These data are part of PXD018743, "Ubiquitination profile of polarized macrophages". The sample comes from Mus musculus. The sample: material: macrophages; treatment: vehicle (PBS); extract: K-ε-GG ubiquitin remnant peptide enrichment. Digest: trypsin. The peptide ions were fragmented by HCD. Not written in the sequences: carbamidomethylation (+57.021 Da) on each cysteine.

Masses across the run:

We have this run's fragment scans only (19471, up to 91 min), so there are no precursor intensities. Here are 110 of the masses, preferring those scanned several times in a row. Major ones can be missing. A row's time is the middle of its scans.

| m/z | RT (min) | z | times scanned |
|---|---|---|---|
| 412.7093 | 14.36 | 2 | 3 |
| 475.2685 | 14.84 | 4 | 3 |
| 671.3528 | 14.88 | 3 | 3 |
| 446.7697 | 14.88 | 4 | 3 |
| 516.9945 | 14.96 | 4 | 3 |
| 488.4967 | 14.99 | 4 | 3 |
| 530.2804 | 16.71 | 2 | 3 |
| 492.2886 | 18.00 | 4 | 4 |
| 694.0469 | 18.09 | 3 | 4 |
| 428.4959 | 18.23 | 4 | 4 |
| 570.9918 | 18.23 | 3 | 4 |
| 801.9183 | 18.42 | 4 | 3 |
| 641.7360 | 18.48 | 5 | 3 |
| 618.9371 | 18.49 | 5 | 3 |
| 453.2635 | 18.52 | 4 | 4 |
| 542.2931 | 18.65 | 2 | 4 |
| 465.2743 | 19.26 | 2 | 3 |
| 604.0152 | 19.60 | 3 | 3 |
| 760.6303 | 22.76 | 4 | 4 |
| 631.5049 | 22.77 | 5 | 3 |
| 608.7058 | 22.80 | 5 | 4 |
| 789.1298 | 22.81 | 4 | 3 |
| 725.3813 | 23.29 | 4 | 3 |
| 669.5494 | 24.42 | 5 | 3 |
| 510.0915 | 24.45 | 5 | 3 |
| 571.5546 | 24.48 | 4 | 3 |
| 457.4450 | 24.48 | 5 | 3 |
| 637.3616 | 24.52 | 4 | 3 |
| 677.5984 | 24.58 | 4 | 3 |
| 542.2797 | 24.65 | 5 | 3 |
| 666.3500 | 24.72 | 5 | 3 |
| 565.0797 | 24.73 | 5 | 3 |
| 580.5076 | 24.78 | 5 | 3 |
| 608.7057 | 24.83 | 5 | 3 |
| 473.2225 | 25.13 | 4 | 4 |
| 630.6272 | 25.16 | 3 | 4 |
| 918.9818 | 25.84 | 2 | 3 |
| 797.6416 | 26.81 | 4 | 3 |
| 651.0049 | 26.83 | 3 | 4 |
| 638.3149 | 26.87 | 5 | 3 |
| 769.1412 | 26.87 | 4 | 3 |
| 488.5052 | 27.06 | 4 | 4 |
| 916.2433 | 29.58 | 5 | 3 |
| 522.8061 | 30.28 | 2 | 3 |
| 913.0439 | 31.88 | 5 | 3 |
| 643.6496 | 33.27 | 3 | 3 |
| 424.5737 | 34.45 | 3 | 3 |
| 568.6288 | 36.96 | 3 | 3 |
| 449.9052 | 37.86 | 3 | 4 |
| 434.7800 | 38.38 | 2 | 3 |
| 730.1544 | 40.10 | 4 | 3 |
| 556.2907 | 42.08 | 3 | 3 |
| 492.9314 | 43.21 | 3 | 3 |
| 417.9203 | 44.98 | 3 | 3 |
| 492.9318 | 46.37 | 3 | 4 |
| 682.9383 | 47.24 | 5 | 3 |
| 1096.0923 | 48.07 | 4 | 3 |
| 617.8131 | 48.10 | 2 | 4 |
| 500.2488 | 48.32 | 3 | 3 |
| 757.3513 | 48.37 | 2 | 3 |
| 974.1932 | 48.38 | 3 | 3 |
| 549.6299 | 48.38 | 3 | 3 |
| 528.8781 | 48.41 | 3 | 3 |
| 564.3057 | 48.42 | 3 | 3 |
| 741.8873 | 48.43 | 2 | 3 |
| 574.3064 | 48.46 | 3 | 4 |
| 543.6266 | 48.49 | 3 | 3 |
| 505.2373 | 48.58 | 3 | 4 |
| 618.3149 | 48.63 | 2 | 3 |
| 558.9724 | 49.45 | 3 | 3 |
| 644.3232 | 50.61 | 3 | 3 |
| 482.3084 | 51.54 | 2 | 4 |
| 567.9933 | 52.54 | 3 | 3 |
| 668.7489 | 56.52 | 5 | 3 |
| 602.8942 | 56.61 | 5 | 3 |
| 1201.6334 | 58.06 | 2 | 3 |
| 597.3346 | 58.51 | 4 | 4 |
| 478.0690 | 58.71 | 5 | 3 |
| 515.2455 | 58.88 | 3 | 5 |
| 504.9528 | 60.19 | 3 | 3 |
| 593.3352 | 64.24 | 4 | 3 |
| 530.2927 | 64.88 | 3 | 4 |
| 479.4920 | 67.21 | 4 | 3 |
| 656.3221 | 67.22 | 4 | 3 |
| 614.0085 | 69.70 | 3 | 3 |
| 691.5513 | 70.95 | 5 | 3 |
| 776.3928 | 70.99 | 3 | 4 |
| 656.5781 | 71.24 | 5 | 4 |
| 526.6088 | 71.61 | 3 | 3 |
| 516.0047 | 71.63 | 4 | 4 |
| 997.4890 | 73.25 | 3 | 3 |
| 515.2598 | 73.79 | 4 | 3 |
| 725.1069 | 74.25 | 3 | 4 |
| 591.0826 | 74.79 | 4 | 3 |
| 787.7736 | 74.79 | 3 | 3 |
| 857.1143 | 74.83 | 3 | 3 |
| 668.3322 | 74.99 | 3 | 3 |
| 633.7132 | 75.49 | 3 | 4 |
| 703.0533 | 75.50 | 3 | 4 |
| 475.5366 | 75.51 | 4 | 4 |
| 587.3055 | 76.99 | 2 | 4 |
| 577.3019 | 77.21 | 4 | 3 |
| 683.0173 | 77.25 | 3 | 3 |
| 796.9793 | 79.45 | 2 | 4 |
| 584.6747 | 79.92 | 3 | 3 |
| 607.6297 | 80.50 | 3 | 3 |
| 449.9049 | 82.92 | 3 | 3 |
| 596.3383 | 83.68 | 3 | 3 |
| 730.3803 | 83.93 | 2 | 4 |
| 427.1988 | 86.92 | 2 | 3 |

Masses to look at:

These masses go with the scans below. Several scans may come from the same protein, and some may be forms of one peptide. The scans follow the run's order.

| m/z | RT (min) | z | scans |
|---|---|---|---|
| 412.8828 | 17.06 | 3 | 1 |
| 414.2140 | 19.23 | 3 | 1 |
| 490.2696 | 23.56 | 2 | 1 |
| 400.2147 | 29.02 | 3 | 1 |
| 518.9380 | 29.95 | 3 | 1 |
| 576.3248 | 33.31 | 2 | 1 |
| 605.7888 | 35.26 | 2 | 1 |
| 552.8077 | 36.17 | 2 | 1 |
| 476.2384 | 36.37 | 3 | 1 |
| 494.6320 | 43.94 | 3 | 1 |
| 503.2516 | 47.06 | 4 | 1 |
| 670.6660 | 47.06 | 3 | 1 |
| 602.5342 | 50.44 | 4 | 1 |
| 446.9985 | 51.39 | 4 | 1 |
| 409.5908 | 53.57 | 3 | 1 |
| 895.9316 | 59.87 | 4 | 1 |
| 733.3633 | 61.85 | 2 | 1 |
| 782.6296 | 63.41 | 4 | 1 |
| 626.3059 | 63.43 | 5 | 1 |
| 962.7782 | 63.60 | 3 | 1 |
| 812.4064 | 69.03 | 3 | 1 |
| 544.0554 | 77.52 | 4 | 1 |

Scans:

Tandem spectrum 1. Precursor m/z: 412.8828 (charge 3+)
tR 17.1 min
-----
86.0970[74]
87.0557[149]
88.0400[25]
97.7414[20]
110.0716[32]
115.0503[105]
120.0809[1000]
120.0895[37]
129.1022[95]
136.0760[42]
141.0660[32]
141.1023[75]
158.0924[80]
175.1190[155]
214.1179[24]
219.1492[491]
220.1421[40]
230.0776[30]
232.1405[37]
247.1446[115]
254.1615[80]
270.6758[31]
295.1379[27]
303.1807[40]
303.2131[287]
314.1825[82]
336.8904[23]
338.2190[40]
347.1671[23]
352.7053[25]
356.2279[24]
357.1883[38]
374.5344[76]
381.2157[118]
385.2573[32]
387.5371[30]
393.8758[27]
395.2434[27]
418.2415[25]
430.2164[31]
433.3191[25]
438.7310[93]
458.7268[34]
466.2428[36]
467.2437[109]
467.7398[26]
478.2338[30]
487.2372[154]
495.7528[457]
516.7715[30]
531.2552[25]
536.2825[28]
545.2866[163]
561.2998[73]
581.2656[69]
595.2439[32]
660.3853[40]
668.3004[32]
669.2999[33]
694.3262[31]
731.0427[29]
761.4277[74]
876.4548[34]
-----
Call: FVNDTK[GG]DKR [99%]
Source protein: Disintegrin and metalloproteinase domain-containing protein 17 (Adam17, Q9Z0F8)
Matched peaks:
175.1190 y1
303.2131 y2
418.2415 y3
660.3853 y4
761.4277 y5
381.2157 y5++
876.4548 y6
438.7310 y6++
495.7528 y7++
545.2866 y8++
247.1446 b2
158.0924 y1-NH3
430.2164 y6-NH3++
487.2372 y7-NH3++
536.2825 y8-H2O++
219.1492 a2
214.1179 int VN
230.0776 int ND
87.0557 immonium N
88.0400 immonium D
120.0809 immonium F

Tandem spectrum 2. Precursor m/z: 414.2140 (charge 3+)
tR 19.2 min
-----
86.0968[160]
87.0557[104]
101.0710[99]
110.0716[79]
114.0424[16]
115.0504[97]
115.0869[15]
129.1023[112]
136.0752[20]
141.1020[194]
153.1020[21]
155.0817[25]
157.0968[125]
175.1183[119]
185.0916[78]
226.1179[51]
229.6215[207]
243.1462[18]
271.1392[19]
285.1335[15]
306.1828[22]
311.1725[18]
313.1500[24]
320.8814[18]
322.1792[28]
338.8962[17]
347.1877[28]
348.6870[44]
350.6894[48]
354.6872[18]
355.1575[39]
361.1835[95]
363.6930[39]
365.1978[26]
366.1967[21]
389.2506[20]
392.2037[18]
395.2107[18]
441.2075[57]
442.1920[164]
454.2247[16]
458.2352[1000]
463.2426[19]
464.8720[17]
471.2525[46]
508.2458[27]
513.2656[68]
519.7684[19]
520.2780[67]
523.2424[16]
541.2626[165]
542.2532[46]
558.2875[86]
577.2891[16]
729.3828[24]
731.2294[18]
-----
Call: SPQEVK[GG]PGER [99%]
Source protein: Disintegrin and metalloproteinase domain-containing protein 17 (Adam17, Q9Z0F8)
Matched peaks:
175.1183 y1
361.1835 y3
458.2352 y4
229.6215 y4++
350.6894 y5++
185.0916 b2
313.1500 b3
442.1920 b4
541.2626 b5
392.2037 b6++
441.2075 y4-NH3
519.7684 y8-H2O++
157.0968 a2
513.2656 a5
155.0817 int PG
226.1179 int PQ
471.2525 int EVK[GG]
101.0710 immonium Q

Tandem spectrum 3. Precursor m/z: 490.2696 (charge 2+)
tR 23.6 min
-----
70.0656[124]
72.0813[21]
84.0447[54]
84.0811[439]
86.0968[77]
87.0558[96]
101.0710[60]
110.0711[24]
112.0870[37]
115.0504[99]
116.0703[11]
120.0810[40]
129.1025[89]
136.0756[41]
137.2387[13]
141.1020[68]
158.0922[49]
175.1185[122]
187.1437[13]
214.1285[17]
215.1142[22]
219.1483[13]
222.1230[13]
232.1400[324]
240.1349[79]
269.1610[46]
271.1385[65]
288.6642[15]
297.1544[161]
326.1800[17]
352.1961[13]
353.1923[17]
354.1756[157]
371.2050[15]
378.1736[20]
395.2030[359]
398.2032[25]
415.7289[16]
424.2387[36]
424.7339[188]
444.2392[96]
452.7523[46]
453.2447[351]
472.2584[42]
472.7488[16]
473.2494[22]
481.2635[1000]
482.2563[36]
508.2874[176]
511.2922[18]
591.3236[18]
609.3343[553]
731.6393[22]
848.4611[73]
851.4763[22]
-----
Call: QK[GG]TLYGR [99%]
Source protein: NADPH oxidase 2 (Cybb, Q61093)
Matched peaks:
175.1185 y1
232.1400 y2
395.2030 y3
508.2874 y4
609.3343 y5
851.4763 y6
371.2050 b2
158.0922 y1-NH3
214.1285 y2-H2O
215.1142 y2-NH3
378.1736 y3-NH3
591.3236 y5-H2O
353.1923 b2-H2O
354.1756 b2-NH3
101.0710 a1
481.2635 p-H2O++
84.0447 immonium Q-NH3
86.0968 immonium L/I
112.0870 immonium R-NH3
136.0756 immonium Y

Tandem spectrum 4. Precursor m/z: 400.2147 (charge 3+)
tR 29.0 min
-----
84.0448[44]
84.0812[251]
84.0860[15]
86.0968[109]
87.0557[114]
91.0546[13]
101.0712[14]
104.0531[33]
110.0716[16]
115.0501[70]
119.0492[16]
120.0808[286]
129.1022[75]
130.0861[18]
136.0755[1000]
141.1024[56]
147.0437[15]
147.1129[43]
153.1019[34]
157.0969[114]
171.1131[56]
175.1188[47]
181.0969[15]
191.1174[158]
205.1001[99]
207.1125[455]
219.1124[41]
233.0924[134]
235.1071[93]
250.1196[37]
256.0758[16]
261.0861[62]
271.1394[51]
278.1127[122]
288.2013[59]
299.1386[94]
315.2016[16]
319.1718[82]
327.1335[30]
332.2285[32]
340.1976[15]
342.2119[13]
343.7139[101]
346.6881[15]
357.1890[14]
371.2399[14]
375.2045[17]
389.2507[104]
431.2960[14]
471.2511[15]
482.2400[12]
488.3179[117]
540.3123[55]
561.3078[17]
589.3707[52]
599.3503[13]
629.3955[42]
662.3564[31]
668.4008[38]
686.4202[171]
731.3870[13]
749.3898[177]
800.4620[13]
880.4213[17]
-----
Call: AYYNPTVK[GG]K at M+1 [99%]
Source protein: Disintegrin and metalloproteinase domain-containing protein 17 (Adam17, Q9Z0F8)
Matched peaks:
147.1129 y1
389.2507 y2
488.3179 y3
589.3707 y4
686.4202 y5
343.7139 y5++
800.4620 y6
235.1071 b2
129.1022 y1-H2O
130.0861 y1-NH3
371.2399 y2-H2O
207.1125 a2
250.1196 int YN-CO
278.1127 int YN
299.1386 int YY-CO
327.1335 int YY
342.2119 int VK[GG]
540.3123 int PTVK[GG]
84.0812 immonium K-NH3
87.0557 immonium N
136.0755 immonium Y

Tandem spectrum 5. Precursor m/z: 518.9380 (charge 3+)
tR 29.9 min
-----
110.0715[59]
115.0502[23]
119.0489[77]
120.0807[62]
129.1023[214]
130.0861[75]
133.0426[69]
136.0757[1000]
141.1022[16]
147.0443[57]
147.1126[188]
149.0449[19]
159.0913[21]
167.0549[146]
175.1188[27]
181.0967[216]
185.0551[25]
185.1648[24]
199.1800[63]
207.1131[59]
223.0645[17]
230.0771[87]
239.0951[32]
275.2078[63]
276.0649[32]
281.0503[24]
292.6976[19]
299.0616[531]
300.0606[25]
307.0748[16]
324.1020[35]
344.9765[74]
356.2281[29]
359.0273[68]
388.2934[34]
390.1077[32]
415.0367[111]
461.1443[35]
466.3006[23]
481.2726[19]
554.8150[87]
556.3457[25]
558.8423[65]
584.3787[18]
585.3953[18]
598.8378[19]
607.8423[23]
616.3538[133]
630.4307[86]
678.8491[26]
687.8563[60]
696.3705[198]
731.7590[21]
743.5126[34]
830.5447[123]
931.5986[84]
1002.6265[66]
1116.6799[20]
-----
Call: YCDNATSLK[GG]LKK [99%]
Source protein: NADPH oxidase 2 (Cybb, Q61093)
Matched peaks:
147.1126 y1
275.2078 y2
388.2934 y3
630.4307 y4
743.5126 y5
830.5447 y6
931.5986 y7
466.3006 y7++
1002.6265 y8
1116.6799 y9
558.8423 y9++
616.3538 y10++
696.3705 y11++
324.1020 b2
129.1023 y1-H2O
130.0861 y1-NH3
607.8423 y10-NH3++
687.8563 y11-NH3++
230.0771 int DN
276.0649 int CD
356.2281 int LK[GG]
390.1077 int CDN
461.1443 int CDNA
556.3457 int SLK[GG]L
133.0426 immonium C(cam)
136.0757 immonium Y

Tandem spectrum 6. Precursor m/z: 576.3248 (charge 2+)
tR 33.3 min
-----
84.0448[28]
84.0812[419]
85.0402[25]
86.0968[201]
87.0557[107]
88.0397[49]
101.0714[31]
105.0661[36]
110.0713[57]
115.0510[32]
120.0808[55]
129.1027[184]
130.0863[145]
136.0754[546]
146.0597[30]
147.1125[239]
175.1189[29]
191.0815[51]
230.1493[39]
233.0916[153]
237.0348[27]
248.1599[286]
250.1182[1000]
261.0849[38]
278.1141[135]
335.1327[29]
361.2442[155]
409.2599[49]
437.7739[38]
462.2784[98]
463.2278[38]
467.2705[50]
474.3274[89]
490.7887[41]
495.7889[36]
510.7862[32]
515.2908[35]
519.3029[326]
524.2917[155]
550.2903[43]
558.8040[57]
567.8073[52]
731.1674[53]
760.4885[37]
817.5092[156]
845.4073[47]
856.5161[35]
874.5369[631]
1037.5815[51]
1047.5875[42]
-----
Call: NYGK[GG]TILTK [99%]
Source protein: Disintegrin and metalloproteinase domain-containing protein 17 (Adam17, Q9Z0F8)
Matched peaks:
147.1125 y1
248.1599 y2
361.2442 y3
474.3274 y4
817.5092 y6
409.2599 y6++
874.5369 y7
437.7739 y7++
1037.5815 y8
519.3029 y8++
278.1141 b2
335.1327 b3
129.1027 y1-H2O
130.0863 y1-NH3
230.1493 y2-H2O
856.5161 y7-H2O
510.7862 y8-NH3++
261.0849 b2-NH3
87.0557 a1
250.1182 a2
567.8073 p-NH3++
463.2278 int YGK[GG]
84.0812 immonium K-NH3
86.0968 immonium L/I
136.0754 immonium Y

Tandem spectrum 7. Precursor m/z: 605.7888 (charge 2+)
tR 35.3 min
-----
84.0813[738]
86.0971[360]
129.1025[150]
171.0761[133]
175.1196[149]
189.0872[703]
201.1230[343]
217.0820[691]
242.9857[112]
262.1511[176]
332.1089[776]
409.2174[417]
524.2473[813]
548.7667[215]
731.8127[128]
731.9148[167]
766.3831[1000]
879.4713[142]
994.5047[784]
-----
Call: SEDIK[GG]DFSR [99%]
Source protein: Disintegrin and metalloproteinase domain-containing protein 17 (Adam17, Q9Z0F8)
Matched peaks:
175.1196 y1
262.1511 y2
409.2174 y3
524.2473 y4
766.3831 y5
879.4713 y6
994.5047 y7
217.0820 b2
332.1089 b3
189.0872 a2
86.0971 immonium L/I

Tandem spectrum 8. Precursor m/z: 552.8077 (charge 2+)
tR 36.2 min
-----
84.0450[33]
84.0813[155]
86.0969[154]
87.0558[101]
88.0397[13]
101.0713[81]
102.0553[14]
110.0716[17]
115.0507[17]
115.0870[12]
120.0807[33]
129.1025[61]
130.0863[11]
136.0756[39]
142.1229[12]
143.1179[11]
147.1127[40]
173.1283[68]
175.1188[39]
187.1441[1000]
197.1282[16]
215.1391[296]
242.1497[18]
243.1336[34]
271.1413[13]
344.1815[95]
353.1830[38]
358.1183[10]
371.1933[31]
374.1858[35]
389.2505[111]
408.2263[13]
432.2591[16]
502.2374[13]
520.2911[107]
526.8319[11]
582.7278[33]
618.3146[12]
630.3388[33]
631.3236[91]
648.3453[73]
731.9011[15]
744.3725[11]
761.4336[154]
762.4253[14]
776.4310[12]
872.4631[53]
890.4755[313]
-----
Call: TIELQMK[GG]K [99%]
Source protein: NADPH oxidase 2 (Cybb, Q61093)
Matched peaks:
147.1127 y1
389.2505 y2
520.2911 y3
648.3453 y4
761.4336 y5
890.4755 y6
215.1391 b2
344.1815 b3
129.1025 y1-H2O
130.0863 y1-NH3
630.3388 y4-H2O
631.3236 y4-NH3
872.4631 y6-H2O
197.1282 b2-H2O
187.1441 a2
242.1497 int LQ
243.1336 int IE
353.1830 int ELQ-H2O
371.1933 int ELQ
374.1858 int MK[GG]
84.0450 immonium E-H2O
84.0813 immonium K-NH3
86.0969 immonium L/I
101.0713 immonium Q
102.0553 immonium E

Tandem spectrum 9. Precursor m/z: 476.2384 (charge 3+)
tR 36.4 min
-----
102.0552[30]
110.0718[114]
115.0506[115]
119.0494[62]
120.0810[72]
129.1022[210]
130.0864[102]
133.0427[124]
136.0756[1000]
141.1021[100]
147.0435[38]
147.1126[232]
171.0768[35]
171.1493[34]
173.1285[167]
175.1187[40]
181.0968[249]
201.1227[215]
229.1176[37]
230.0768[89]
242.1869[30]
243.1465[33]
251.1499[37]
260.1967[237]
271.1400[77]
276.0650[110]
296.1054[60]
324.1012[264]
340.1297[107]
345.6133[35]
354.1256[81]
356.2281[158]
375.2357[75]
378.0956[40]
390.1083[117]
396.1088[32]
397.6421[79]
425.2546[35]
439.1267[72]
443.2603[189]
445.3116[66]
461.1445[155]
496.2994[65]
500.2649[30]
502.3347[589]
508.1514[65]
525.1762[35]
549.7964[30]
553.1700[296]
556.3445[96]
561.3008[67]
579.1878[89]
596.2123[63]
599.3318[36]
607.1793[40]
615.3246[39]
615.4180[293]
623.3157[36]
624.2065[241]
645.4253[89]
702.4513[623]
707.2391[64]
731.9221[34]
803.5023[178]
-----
Relative to scan 5, the neutral mass is about 128.10 Da lighter. Shared peaks include scan 5's b2 and y1. Shifted by that mass: scan 5's y3 to 260.1967 (y2 here), y4 to 502.3347 (y3 here), y5 to 615.4180 (y4 here), y6 to 702.4513 (y5 here), y7 to 803.5023 (y6 here).
Call: YCDNATSLK[GG]LK [99%]
Source protein: NADPH oxidase 2 (Cybb, Q61093)
Matched peaks:
147.1126 y1
260.1967 y2
502.3347 y3
615.4180 y4
702.4513 y5
803.5023 y6
324.1012 b2
439.1267 b3
553.1700 b4
624.2065 b5
129.1022 y1-H2O
130.0864 y1-NH3
242.1869 y2-H2O
623.3157 y10-H2O++
607.1793 b5-NH3
707.2391 b6-H2O
296.1054 a2
525.1762 a4
596.2123 a5
173.1285 int SL-CO
201.1227 int SL
230.0768 int DN
276.0650 int CD
356.2281 int LK[GG]
390.1083 int CDN
443.2603 int SLK[GG]
461.1445 int CDNA
556.3445 int SLK[GG]L
133.0427 immonium C(cam)
136.0756 immonium Y

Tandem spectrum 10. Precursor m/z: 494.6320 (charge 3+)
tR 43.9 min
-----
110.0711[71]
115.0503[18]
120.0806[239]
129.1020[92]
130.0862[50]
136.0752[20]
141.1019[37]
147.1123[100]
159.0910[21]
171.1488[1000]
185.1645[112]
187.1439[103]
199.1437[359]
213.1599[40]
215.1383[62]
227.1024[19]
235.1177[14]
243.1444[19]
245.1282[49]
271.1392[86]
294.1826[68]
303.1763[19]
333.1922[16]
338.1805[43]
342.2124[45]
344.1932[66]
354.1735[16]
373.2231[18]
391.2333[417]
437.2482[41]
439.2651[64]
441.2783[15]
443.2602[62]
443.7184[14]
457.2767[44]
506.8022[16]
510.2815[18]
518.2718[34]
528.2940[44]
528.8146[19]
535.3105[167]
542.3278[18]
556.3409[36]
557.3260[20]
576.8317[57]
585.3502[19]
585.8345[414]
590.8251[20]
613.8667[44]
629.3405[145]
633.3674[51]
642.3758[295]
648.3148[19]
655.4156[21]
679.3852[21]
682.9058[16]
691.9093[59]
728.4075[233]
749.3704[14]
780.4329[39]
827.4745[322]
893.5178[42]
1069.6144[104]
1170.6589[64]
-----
Call: VVITK[GG]VVTHPFK [99%]
Source protein: NADPH oxidase 2 (Cybb, Q61093)
Matched peaks:
147.1123 y1
294.1826 y2
391.2333 y3
528.2940 y4
629.3405 y5
728.4075 y6
827.4745 y7
1069.6144 y8
535.3105 y8++
1170.6589 y9
585.8345 y9++
642.3758 y10++
691.9093 y11++
199.1437 b2
655.4156 b5
129.1020 y1-H2O
130.0862 y1-NH3
373.2231 y3-H2O
510.2815 y4-H2O
576.8317 y9-H2O++
633.3674 y10-H2O++
682.9058 y11-H2O++
171.1488 a2
185.1645 int VI-CO
187.1439 int IT-CO
213.1599 int VI
215.1383 int IT
235.1177 int HP
245.1282 int PF
338.1805 int VTH
342.2124 int K[GG]V
344.1932 int TK[GG]
437.2482 int VVTH
439.2651 int ITK[GG]-H2O
441.2783 int K[GG]VV
443.2602 int TK[GG]V
457.2767 int ITK[GG]
542.3278 int TK[GG]VV
556.3409 int VITK[GG]
110.0711 immonium H
120.0806 immonium F

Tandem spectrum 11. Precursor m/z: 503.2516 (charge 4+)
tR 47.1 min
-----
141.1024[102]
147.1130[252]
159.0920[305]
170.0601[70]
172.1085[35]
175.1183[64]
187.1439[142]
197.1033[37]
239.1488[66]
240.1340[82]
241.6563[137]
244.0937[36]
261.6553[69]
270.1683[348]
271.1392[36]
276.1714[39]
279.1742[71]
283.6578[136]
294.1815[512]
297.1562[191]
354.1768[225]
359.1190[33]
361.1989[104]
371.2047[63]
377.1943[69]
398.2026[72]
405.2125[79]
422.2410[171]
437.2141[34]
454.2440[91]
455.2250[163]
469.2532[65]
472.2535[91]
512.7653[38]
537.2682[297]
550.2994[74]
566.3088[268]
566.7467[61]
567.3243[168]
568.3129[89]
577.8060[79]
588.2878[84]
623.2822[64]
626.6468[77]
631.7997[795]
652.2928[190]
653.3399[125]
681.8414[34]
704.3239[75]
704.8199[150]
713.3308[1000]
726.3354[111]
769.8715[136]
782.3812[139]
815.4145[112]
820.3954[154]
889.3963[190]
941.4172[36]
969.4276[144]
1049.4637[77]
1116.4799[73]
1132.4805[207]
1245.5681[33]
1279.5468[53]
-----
Call: QK[GG]TLYGRPNWDNEFK [99%]
Source protein: NADPH oxidase 2 (Cybb, Q61093)
Matched peaks:
147.1130 y1
294.1815 y2
537.2682 y4
652.2928 y5
1049.4637 y8
631.7997 y10++
713.3308 y11++
769.8715 y12++
820.3954 y13++
371.2047 b2
472.2535 b3
276.1714 y2-H2O
405.2125 y3-H2O
1245.5681 y10-NH3
623.2822 y10-NH3++
704.3239 y11-H2O++
704.8199 y11-NH3++
354.1768 b2-NH3
454.2440 b3-H2O
455.2250 b3-NH3
567.3243 b4-H2O
568.3129 b4-NH3
577.8060 b9-H2O++
244.0937 int NE
359.1190 int DNE
377.1943 int YGR
159.0920 immonium W

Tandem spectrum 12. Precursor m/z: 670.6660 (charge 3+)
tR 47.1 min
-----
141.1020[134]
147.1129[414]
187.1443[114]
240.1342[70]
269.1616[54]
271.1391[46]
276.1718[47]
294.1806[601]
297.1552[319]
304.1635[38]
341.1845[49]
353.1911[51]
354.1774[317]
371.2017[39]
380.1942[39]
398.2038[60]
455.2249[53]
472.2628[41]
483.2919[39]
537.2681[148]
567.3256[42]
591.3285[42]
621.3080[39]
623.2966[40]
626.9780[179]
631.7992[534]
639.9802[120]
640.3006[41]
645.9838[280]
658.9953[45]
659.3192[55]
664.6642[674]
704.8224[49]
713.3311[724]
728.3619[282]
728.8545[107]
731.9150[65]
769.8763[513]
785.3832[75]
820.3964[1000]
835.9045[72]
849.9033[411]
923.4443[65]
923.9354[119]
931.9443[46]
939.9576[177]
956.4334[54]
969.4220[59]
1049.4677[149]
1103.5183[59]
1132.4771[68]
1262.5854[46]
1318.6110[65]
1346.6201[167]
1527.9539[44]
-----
Same neutral mass as scan 11, at another charge and at about the same time. Recurring here: that scan's y1, y2, y4, y8, y10++, y11++, y12++ and y13++.
Call: QK[GG]TLYGRPNWDNEFK [99%]
Source protein: NADPH oxidase 2 (Cybb, Q61093)
Matched peaks:
147.1129 y1
294.1806 y2
537.2681 y4
1049.4677 y8
1262.5854 y10
631.7992 y10++
713.3311 y11++
769.8763 y12++
820.3964 y13++
371.2017 b2
276.1718 y2-H2O
704.8224 y11-NH3++
353.1911 b2-H2O
354.1774 b2-NH3
455.2249 b3-NH3
567.3256 b4-H2O
472.2628 b7-H2O++
728.3619 b11-H2O++
728.8545 b11-NH3++
785.3832 b12-H2O++
849.9033 b13-H2O++
923.4443 b14-H2O++
923.9354 b14-NH3++
664.6642 p-H2O+++

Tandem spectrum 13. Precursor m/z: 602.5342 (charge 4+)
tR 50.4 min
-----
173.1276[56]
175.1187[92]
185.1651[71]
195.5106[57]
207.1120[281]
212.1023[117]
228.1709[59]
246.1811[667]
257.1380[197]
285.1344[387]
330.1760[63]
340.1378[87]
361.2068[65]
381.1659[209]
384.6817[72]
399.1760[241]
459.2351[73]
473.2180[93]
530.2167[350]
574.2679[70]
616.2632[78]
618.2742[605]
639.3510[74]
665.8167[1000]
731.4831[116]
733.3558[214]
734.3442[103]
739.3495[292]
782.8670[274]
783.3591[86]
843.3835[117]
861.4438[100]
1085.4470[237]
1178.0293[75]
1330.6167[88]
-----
Call: HFNMAK[GG]SFPNEEKDAWDVK [99%]
Source protein: Disintegrin and metalloproteinase domain-containing protein 17 (Adam17, Q9Z0F8)
Matched peaks:
246.1811 y2
361.2068 y3
733.3558 y6
861.4438 y7
1330.6167 y11
665.8167 y11++
739.3495 y12++
782.8670 y13++
285.1344 b2
399.1760 b3
530.2167 b4
843.3835 b6
473.2180 b11+++
228.1709 y2-H2O
381.1659 b3-H2O
257.1380 a2
212.1023 int PN
330.1760 int K[GG]S

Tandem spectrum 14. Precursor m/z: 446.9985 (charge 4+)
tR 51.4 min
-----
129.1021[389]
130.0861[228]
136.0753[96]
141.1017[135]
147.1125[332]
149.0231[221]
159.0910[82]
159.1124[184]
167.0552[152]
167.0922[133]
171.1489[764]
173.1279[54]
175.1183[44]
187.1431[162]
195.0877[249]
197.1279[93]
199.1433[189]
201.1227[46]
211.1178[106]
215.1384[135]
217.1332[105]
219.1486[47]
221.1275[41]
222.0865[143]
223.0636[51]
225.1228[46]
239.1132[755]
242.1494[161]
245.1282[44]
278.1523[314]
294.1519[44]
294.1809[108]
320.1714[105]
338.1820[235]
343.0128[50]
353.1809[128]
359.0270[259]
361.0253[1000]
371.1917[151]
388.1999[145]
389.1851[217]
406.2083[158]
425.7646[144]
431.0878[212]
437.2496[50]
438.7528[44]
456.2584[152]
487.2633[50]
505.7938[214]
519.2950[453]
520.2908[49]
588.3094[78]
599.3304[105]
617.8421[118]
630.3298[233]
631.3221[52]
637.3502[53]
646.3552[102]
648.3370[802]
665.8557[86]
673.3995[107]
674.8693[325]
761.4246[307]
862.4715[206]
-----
Call: VVTHPFK[GG]TIELQMK [99%]
Source protein: NADPH oxidase 2 (Cybb, Q61093)
Matched peaks:
147.1125 y1
278.1523 y2
406.2083 y3
519.2950 y4
648.3370 y5
761.4246 y6
862.4715 y7
674.8693 y10++
199.1433 b2
437.2496 b4
129.1021 y1-H2O
130.0861 y1-NH3
388.1999 y3-H2O
389.1851 y3-NH3
630.3298 y5-H2O
665.8557 y10-H2O++
171.1489 a2
320.1714 int VTH-H2O
338.1820 int VTH
353.1809 int ELQ-H2O
371.1917 int ELQ
487.2633 int PFK[GG]
588.3094 int PFK[GG]T

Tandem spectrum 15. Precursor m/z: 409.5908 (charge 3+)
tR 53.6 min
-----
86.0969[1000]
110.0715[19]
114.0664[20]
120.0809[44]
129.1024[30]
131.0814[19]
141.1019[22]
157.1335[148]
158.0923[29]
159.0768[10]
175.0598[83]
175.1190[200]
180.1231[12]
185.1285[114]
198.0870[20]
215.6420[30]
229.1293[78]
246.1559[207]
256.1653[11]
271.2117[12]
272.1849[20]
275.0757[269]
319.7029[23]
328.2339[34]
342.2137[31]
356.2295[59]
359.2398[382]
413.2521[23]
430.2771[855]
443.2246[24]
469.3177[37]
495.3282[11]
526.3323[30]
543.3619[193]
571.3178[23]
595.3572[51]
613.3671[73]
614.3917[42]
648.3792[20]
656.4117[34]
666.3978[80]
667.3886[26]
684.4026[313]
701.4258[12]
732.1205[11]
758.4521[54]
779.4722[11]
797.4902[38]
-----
Call: K[GG]LLGSALALAR [99%]
Source protein: NADPH oxidase 2 (Cybb, Q61093)
Matched peaks:
175.1190 y1
246.1559 y2
359.2398 y3
180.1231 y3++
430.2771 y4
215.6420 y4++
543.3619 y5
272.1849 y5++
614.3917 y6
701.4258 y7
758.4521 y8
356.2295 b2
469.3177 b3
526.3323 b4
613.3671 b5
684.4026 b6
797.4902 b7
158.0923 y1-NH3
229.1293 y2-NH3
342.2137 y3-NH3
413.2521 y4-NH3
595.3572 b5-H2O
666.3978 b6-H2O
779.4722 b7-H2O
328.2339 a2
656.4117 a6
131.0814 int SA-CO
157.1335 int AL-CO
159.0768 int SA
185.1285 int AL
256.1653 int ALA
86.0969 immonium L/I

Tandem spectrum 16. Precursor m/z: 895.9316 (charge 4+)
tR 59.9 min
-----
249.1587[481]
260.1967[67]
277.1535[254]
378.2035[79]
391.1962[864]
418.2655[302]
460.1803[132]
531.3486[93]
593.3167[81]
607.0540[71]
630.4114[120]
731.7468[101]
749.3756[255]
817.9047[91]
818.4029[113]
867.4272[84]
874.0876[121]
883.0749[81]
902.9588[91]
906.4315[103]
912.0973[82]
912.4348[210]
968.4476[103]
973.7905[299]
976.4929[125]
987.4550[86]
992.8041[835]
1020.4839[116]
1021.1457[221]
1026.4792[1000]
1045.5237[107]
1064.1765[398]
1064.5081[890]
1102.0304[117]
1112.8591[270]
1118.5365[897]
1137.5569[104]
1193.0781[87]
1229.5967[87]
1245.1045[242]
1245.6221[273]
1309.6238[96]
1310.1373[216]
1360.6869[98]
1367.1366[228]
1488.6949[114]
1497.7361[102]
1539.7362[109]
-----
Call: NIYLTGWDESQANHFAVHHDEEK[GG]DVITGLK [99%]
Source protein: NADPH oxidase 2 (Cybb, Q61093)
Matched peaks:
260.1967 y2
418.2655 y4
531.3486 y5
630.4114 y6
1360.6869 y11
1497.7361 y12
749.3756 y12++
817.9047 y13++
867.4272 y14++
902.9588 y15++
976.4929 y16++
1102.0304 y18++
1137.5569 y19++
1245.1045 y21++
1309.6238 y22++
1367.1366 y23++
973.7905 y24+++
1488.6949 y25++
992.8041 y25+++
1026.4792 y26+++
1064.1765 y27+++
1118.5365 y28+++
391.1962 b3
1193.0781 y20-NH3++
249.1587 int IY-CO
277.1535 int IY
378.2035 int YLT
460.1803 int TGWD
818.4029 y13++ isotope
1064.5081 y27+++ isotope

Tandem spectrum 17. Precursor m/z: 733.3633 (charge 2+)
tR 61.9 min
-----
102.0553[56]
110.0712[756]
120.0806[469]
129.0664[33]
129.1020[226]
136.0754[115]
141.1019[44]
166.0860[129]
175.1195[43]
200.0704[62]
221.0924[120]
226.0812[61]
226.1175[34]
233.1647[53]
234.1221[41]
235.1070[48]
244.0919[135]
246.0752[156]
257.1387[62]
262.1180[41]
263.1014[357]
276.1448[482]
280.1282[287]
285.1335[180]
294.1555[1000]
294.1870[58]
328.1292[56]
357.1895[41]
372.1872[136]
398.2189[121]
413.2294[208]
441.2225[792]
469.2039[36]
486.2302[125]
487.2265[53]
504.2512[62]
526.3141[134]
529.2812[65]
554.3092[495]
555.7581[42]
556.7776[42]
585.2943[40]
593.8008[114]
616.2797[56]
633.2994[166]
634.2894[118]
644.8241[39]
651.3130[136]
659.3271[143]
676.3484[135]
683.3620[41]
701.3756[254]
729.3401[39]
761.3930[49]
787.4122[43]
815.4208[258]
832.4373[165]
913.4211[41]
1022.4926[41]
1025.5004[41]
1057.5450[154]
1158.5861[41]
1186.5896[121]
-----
Call: GVHFIFNK[GG]ENF [99%]
Source protein: NADPH oxidase 2 (Cybb, Q61093)
Matched peaks:
166.0860 y1
280.1282 y2
651.3130 y4
1025.5004 y7
294.1555 b3
441.2225 b4
554.3092 b5
701.3756 b6
815.4208 b7
1057.5450 b8
529.2812 b8++
1186.5896 b9
593.8008 b9++
262.1180 y2-H2O
263.1014 y2-NH3
633.2994 y4-H2O
634.2894 y4-NH3
504.2512 y7-H2O++
276.1448 b3-H2O
683.3620 b6-H2O
585.2943 b9-NH3++
129.1020 a2
413.2294 a4
526.3141 a5
226.0812 int EN-H2O
244.0919 int EN
257.1387 int HF-CO
285.1335 int HF
357.1895 int NK[GG]
372.1872 int K[GG]E
398.2189 int HFI
486.2302 int NK[GG]E
102.0553 immonium E
110.0712 immonium H
120.0806 immonium F

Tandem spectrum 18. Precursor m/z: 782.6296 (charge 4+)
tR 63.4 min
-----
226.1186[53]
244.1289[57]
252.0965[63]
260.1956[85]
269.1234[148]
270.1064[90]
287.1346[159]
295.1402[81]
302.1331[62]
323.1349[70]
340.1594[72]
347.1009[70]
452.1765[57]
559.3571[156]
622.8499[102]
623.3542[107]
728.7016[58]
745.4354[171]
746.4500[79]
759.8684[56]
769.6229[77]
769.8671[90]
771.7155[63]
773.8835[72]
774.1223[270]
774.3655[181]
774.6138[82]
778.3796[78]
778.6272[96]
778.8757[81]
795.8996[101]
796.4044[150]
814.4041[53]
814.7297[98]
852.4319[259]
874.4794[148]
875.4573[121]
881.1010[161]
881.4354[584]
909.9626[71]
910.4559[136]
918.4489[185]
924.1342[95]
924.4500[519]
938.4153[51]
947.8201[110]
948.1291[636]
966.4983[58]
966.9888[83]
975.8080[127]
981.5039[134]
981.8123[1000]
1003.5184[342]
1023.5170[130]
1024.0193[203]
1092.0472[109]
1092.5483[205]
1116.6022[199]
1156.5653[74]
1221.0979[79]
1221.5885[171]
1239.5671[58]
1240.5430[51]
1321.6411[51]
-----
Call: GQTAESLEEHNLDICADKIEEWGK[GG]IK [98%]
Source protein: NADPH oxidase 2 (Cybb, Q61093)
Matched peaks:
260.1956 y2
559.3571 y4
745.4354 y5
874.4794 y6
1003.5184 y7
1116.6022 y8
622.8499 y9++
795.8996 y12++
852.4319 y13++
909.9626 y14++
966.4983 y15++
1023.5170 y16++
1092.0472 y17++
1156.5653 y18++
1221.0979 y19++
814.4041 y19+++
881.1010 y21+++
287.1346 b3
269.1234 b3-H2O
270.1064 b3-NH3
340.1594 b4-H2O
778.3796 p-NH3++++
302.1331 int TAE
347.1009 int CAD
623.3542 y9++ isotope
778.6272 p-NH3++++ isotope
778.8757 p-NH3++++ 2nd isotope
796.4044 y12++ isotope
1024.0193 y16++ isotope
1092.5483 y17++ isotope

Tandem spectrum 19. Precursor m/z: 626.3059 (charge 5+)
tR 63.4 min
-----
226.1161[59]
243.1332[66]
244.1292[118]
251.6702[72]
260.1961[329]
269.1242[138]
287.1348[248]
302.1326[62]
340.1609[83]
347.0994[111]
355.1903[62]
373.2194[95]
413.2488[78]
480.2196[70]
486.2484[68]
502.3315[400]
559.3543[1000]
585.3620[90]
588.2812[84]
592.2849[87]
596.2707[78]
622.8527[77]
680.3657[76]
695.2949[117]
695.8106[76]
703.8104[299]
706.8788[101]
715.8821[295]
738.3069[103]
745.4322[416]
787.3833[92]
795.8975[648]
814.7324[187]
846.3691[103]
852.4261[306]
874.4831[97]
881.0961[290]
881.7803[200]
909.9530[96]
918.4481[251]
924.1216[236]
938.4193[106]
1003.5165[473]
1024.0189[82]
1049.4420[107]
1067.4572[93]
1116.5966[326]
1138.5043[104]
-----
Same neutral mass as scan 18, in a different charge state and at about the same time. Shared peaks include that scan's y5, y6, y7, y8, y9++, y12++, y14++ and y21+++.
Call: GQTAESLEEHNLDICADKIEEWGK[GG]IK [98%]
Source protein: NADPH oxidase 2 (Cybb, Q61093)
Matched peaks:
260.1961 y2
502.3315 y3
251.6702 y3++
559.3543 y4
745.4322 y5
373.2194 y5++
874.4831 y6
1003.5165 y7
1116.5966 y8
622.8527 y9++
680.3657 y10++
715.8821 y11++
795.8975 y12++
909.9530 y14++
881.0961 y21+++
924.1216 y22+++
287.1348 b3
706.8788 y11-H2O++
787.3833 y12-NH3++
269.1242 b3-H2O
340.1609 b4-H2O
703.8104 b13-H2O++
243.1332 int LE
244.1292 int DK
302.1326 int TAE
347.0994 int CAD
413.2488 int GK[GG]I
480.2196 int HNLD

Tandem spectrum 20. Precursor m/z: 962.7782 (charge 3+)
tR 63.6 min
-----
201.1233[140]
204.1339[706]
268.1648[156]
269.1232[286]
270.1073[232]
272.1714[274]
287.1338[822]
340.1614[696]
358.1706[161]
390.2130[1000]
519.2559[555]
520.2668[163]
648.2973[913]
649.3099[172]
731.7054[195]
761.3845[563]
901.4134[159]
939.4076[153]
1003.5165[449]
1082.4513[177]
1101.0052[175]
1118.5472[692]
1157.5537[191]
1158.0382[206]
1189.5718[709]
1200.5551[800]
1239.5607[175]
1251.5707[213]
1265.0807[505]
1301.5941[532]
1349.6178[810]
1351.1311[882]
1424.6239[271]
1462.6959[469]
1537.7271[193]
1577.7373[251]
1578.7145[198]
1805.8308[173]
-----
Call: GQTAESLEEHNLDICADK[GG]IEEWGK [99%]
Source protein: NADPH oxidase 2 (Cybb, Q61093)
Matched peaks:
204.1339 y2
390.2130 y3
519.2559 y4
648.2973 y5
761.3845 y6
1003.5165 y7
1118.5472 y8
1189.5718 y9
1349.6178 y10
1462.6959 y11
1577.7373 y12
1200.5551 y19++
1265.0807 y20++
1351.1311 y22++
287.1338 b3
358.1706 b4
1424.6239 b13
1537.7271 b14
269.1232 b3-H2O
270.1073 b3-NH3
340.1614 b4-H2O
201.1233 int SL

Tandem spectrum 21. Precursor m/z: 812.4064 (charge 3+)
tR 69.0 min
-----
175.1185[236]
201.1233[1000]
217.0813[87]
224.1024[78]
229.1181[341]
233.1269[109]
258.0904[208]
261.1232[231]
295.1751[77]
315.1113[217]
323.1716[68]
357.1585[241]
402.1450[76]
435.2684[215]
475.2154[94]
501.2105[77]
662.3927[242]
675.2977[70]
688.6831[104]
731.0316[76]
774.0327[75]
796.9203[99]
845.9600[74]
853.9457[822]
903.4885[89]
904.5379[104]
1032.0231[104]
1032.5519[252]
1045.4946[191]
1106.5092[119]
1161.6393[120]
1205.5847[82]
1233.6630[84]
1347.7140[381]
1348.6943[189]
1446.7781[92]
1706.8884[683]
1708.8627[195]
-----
Call: N[Deamidated]LSGPCVPYVDAEQK[GG]NLFLR [90%]
Source protein: Disintegrin and metalloproteinase domain-containing protein 17 (Adam17, Q9Z0F8)
Matched peaks:
175.1185 y1
435.2684 y3
662.3927 y5
904.5379 y6
1161.6393 y8
1347.7140 y10
1446.7781 y11
1706.8884 y13
853.9457 y13++
903.4885 y14++
1032.0231 y16++
229.1181 b2
796.9203 y12-NH3++
201.1233 a2
233.1269 int PY-CO
258.0904 int PC
261.1232 int PY
315.1113 int GPC
357.1585 int PCV
402.1450 int SGPC
475.2154 int PYVD
675.2977 int PYVDAE

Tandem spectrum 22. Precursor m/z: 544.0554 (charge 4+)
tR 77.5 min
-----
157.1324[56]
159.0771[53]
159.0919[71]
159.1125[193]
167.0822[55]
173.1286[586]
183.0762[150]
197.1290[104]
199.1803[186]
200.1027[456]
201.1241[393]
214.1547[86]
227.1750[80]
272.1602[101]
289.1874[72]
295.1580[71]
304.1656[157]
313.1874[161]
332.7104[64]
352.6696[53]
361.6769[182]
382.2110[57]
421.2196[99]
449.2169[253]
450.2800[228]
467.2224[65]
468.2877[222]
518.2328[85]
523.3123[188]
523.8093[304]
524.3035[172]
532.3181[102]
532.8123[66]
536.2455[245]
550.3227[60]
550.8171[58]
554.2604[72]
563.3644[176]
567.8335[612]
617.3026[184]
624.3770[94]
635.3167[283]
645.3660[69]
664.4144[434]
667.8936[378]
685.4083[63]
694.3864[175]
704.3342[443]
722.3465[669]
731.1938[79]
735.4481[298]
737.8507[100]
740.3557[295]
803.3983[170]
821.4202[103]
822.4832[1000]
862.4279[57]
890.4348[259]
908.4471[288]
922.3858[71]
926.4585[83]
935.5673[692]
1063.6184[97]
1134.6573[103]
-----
Call: ETVHSVSVSLAQLSATIFRK [99%]
Source protein: Importin-4 (Ipo4, Q8VI75)
Matched peaks:
450.2800 y3
563.3644 y4
664.4144 y5
332.7104 y5++
735.4481 y6
822.4832 y7
935.5673 y8
468.2877 y8++
1063.6184 y9
532.3181 y9++
1134.6573 y10
567.8335 y10++
624.3770 y11++
667.8936 y12++
467.2224 b4
554.2604 b5
740.3557 b7
926.4585 b9
523.3123 y9-H2O++
523.8093 y9-NH3++
449.2169 b4-H2O
536.2455 b5-H2O
635.3167 b6-H2O
722.3465 b7-H2O
361.6769 b7-H2O++
821.4202 b8-H2O
908.4471 b9-H2O
159.0771 int SA
173.1286 int TV-CO
200.1027 int AQ
201.1241 int TV
272.1602 int SLA
313.1874 int LAQ

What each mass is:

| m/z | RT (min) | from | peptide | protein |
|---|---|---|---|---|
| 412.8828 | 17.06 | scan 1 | FVNDTK[GG]DKR | Adam17 |
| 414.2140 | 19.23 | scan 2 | SPQEVK[GG]PGER | Adam17 |
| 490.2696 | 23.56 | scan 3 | QK[GG]TLYGR | Cybb |
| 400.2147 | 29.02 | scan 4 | AYYNPTVK[GG]K at M+1 | Adam17 |
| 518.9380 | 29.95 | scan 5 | YCDNATSLK[GG]LKK | Cybb |
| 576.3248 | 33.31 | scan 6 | NYGK[GG]TILTK | Adam17 |
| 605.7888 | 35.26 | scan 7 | SEDIK[GG]DFSR | Adam17 |
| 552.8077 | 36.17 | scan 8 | TIELQMK[GG]K | Cybb |
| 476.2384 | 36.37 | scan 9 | YCDNATSLK[GG]LK | Cybb |
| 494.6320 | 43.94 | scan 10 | VVITK[GG]VVTHPFK | Cybb |
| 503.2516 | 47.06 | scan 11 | QK[GG]TLYGRPNWDNEFK | Cybb |
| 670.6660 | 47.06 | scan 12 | QK[GG]TLYGRPNWDNEFK | Cybb |
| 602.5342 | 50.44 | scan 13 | HFNMAK[GG]SFPNEEKDAWDVK | Adam17 |
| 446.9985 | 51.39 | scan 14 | VVTHPFK[GG]TIELQMK | Cybb |
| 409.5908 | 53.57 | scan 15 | K[GG]LLGSALALAR | Cybb |
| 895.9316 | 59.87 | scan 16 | NIYLTGWDESQANHFAVHHDEEK[GG]DVITGLK | Cybb |
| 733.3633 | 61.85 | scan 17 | GVHFIFNK[GG]ENF | Cybb |
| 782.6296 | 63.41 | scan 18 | GQTAESLEEHNLDICADKIEEWGK[GG]IK | Cybb |
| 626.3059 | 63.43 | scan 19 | GQTAESLEEHNLDICADKIEEWGK[GG]IK | Cybb |
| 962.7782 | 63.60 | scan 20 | GQTAESLEEHNLDICADK[GG]IEEWGK | Cybb |
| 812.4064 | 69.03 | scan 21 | N[Deamidated]LSGPCVPYVDAEQK[GG]NLFLR | Adam17 |
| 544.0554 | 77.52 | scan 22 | ETVHSVSVSLAQLSATIFRK | Ipo4 |

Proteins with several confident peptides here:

- Scans 1, 2, 4, 6, 7, 13 and 21: 7 peptides of Disintegrin and metalloproteinase domain-containing protein 17 (Adam17, Q9Z0F8). These scans cover residues 155-163, 169-177, 287-315, 368-376, 389-397 and 606-625 of its 827 residues.
- Scans 3, 5, 8, 9, 10, 11, 12, 14, 15, 16, 17, 18, 19 and 20: 12 peptides of NADPH oxidase 2 (Cybb, Q61093). These scans cover residues 44-54, 230-255, 295-314, 427-438, 477-521 and 560-570 of its 570 residues.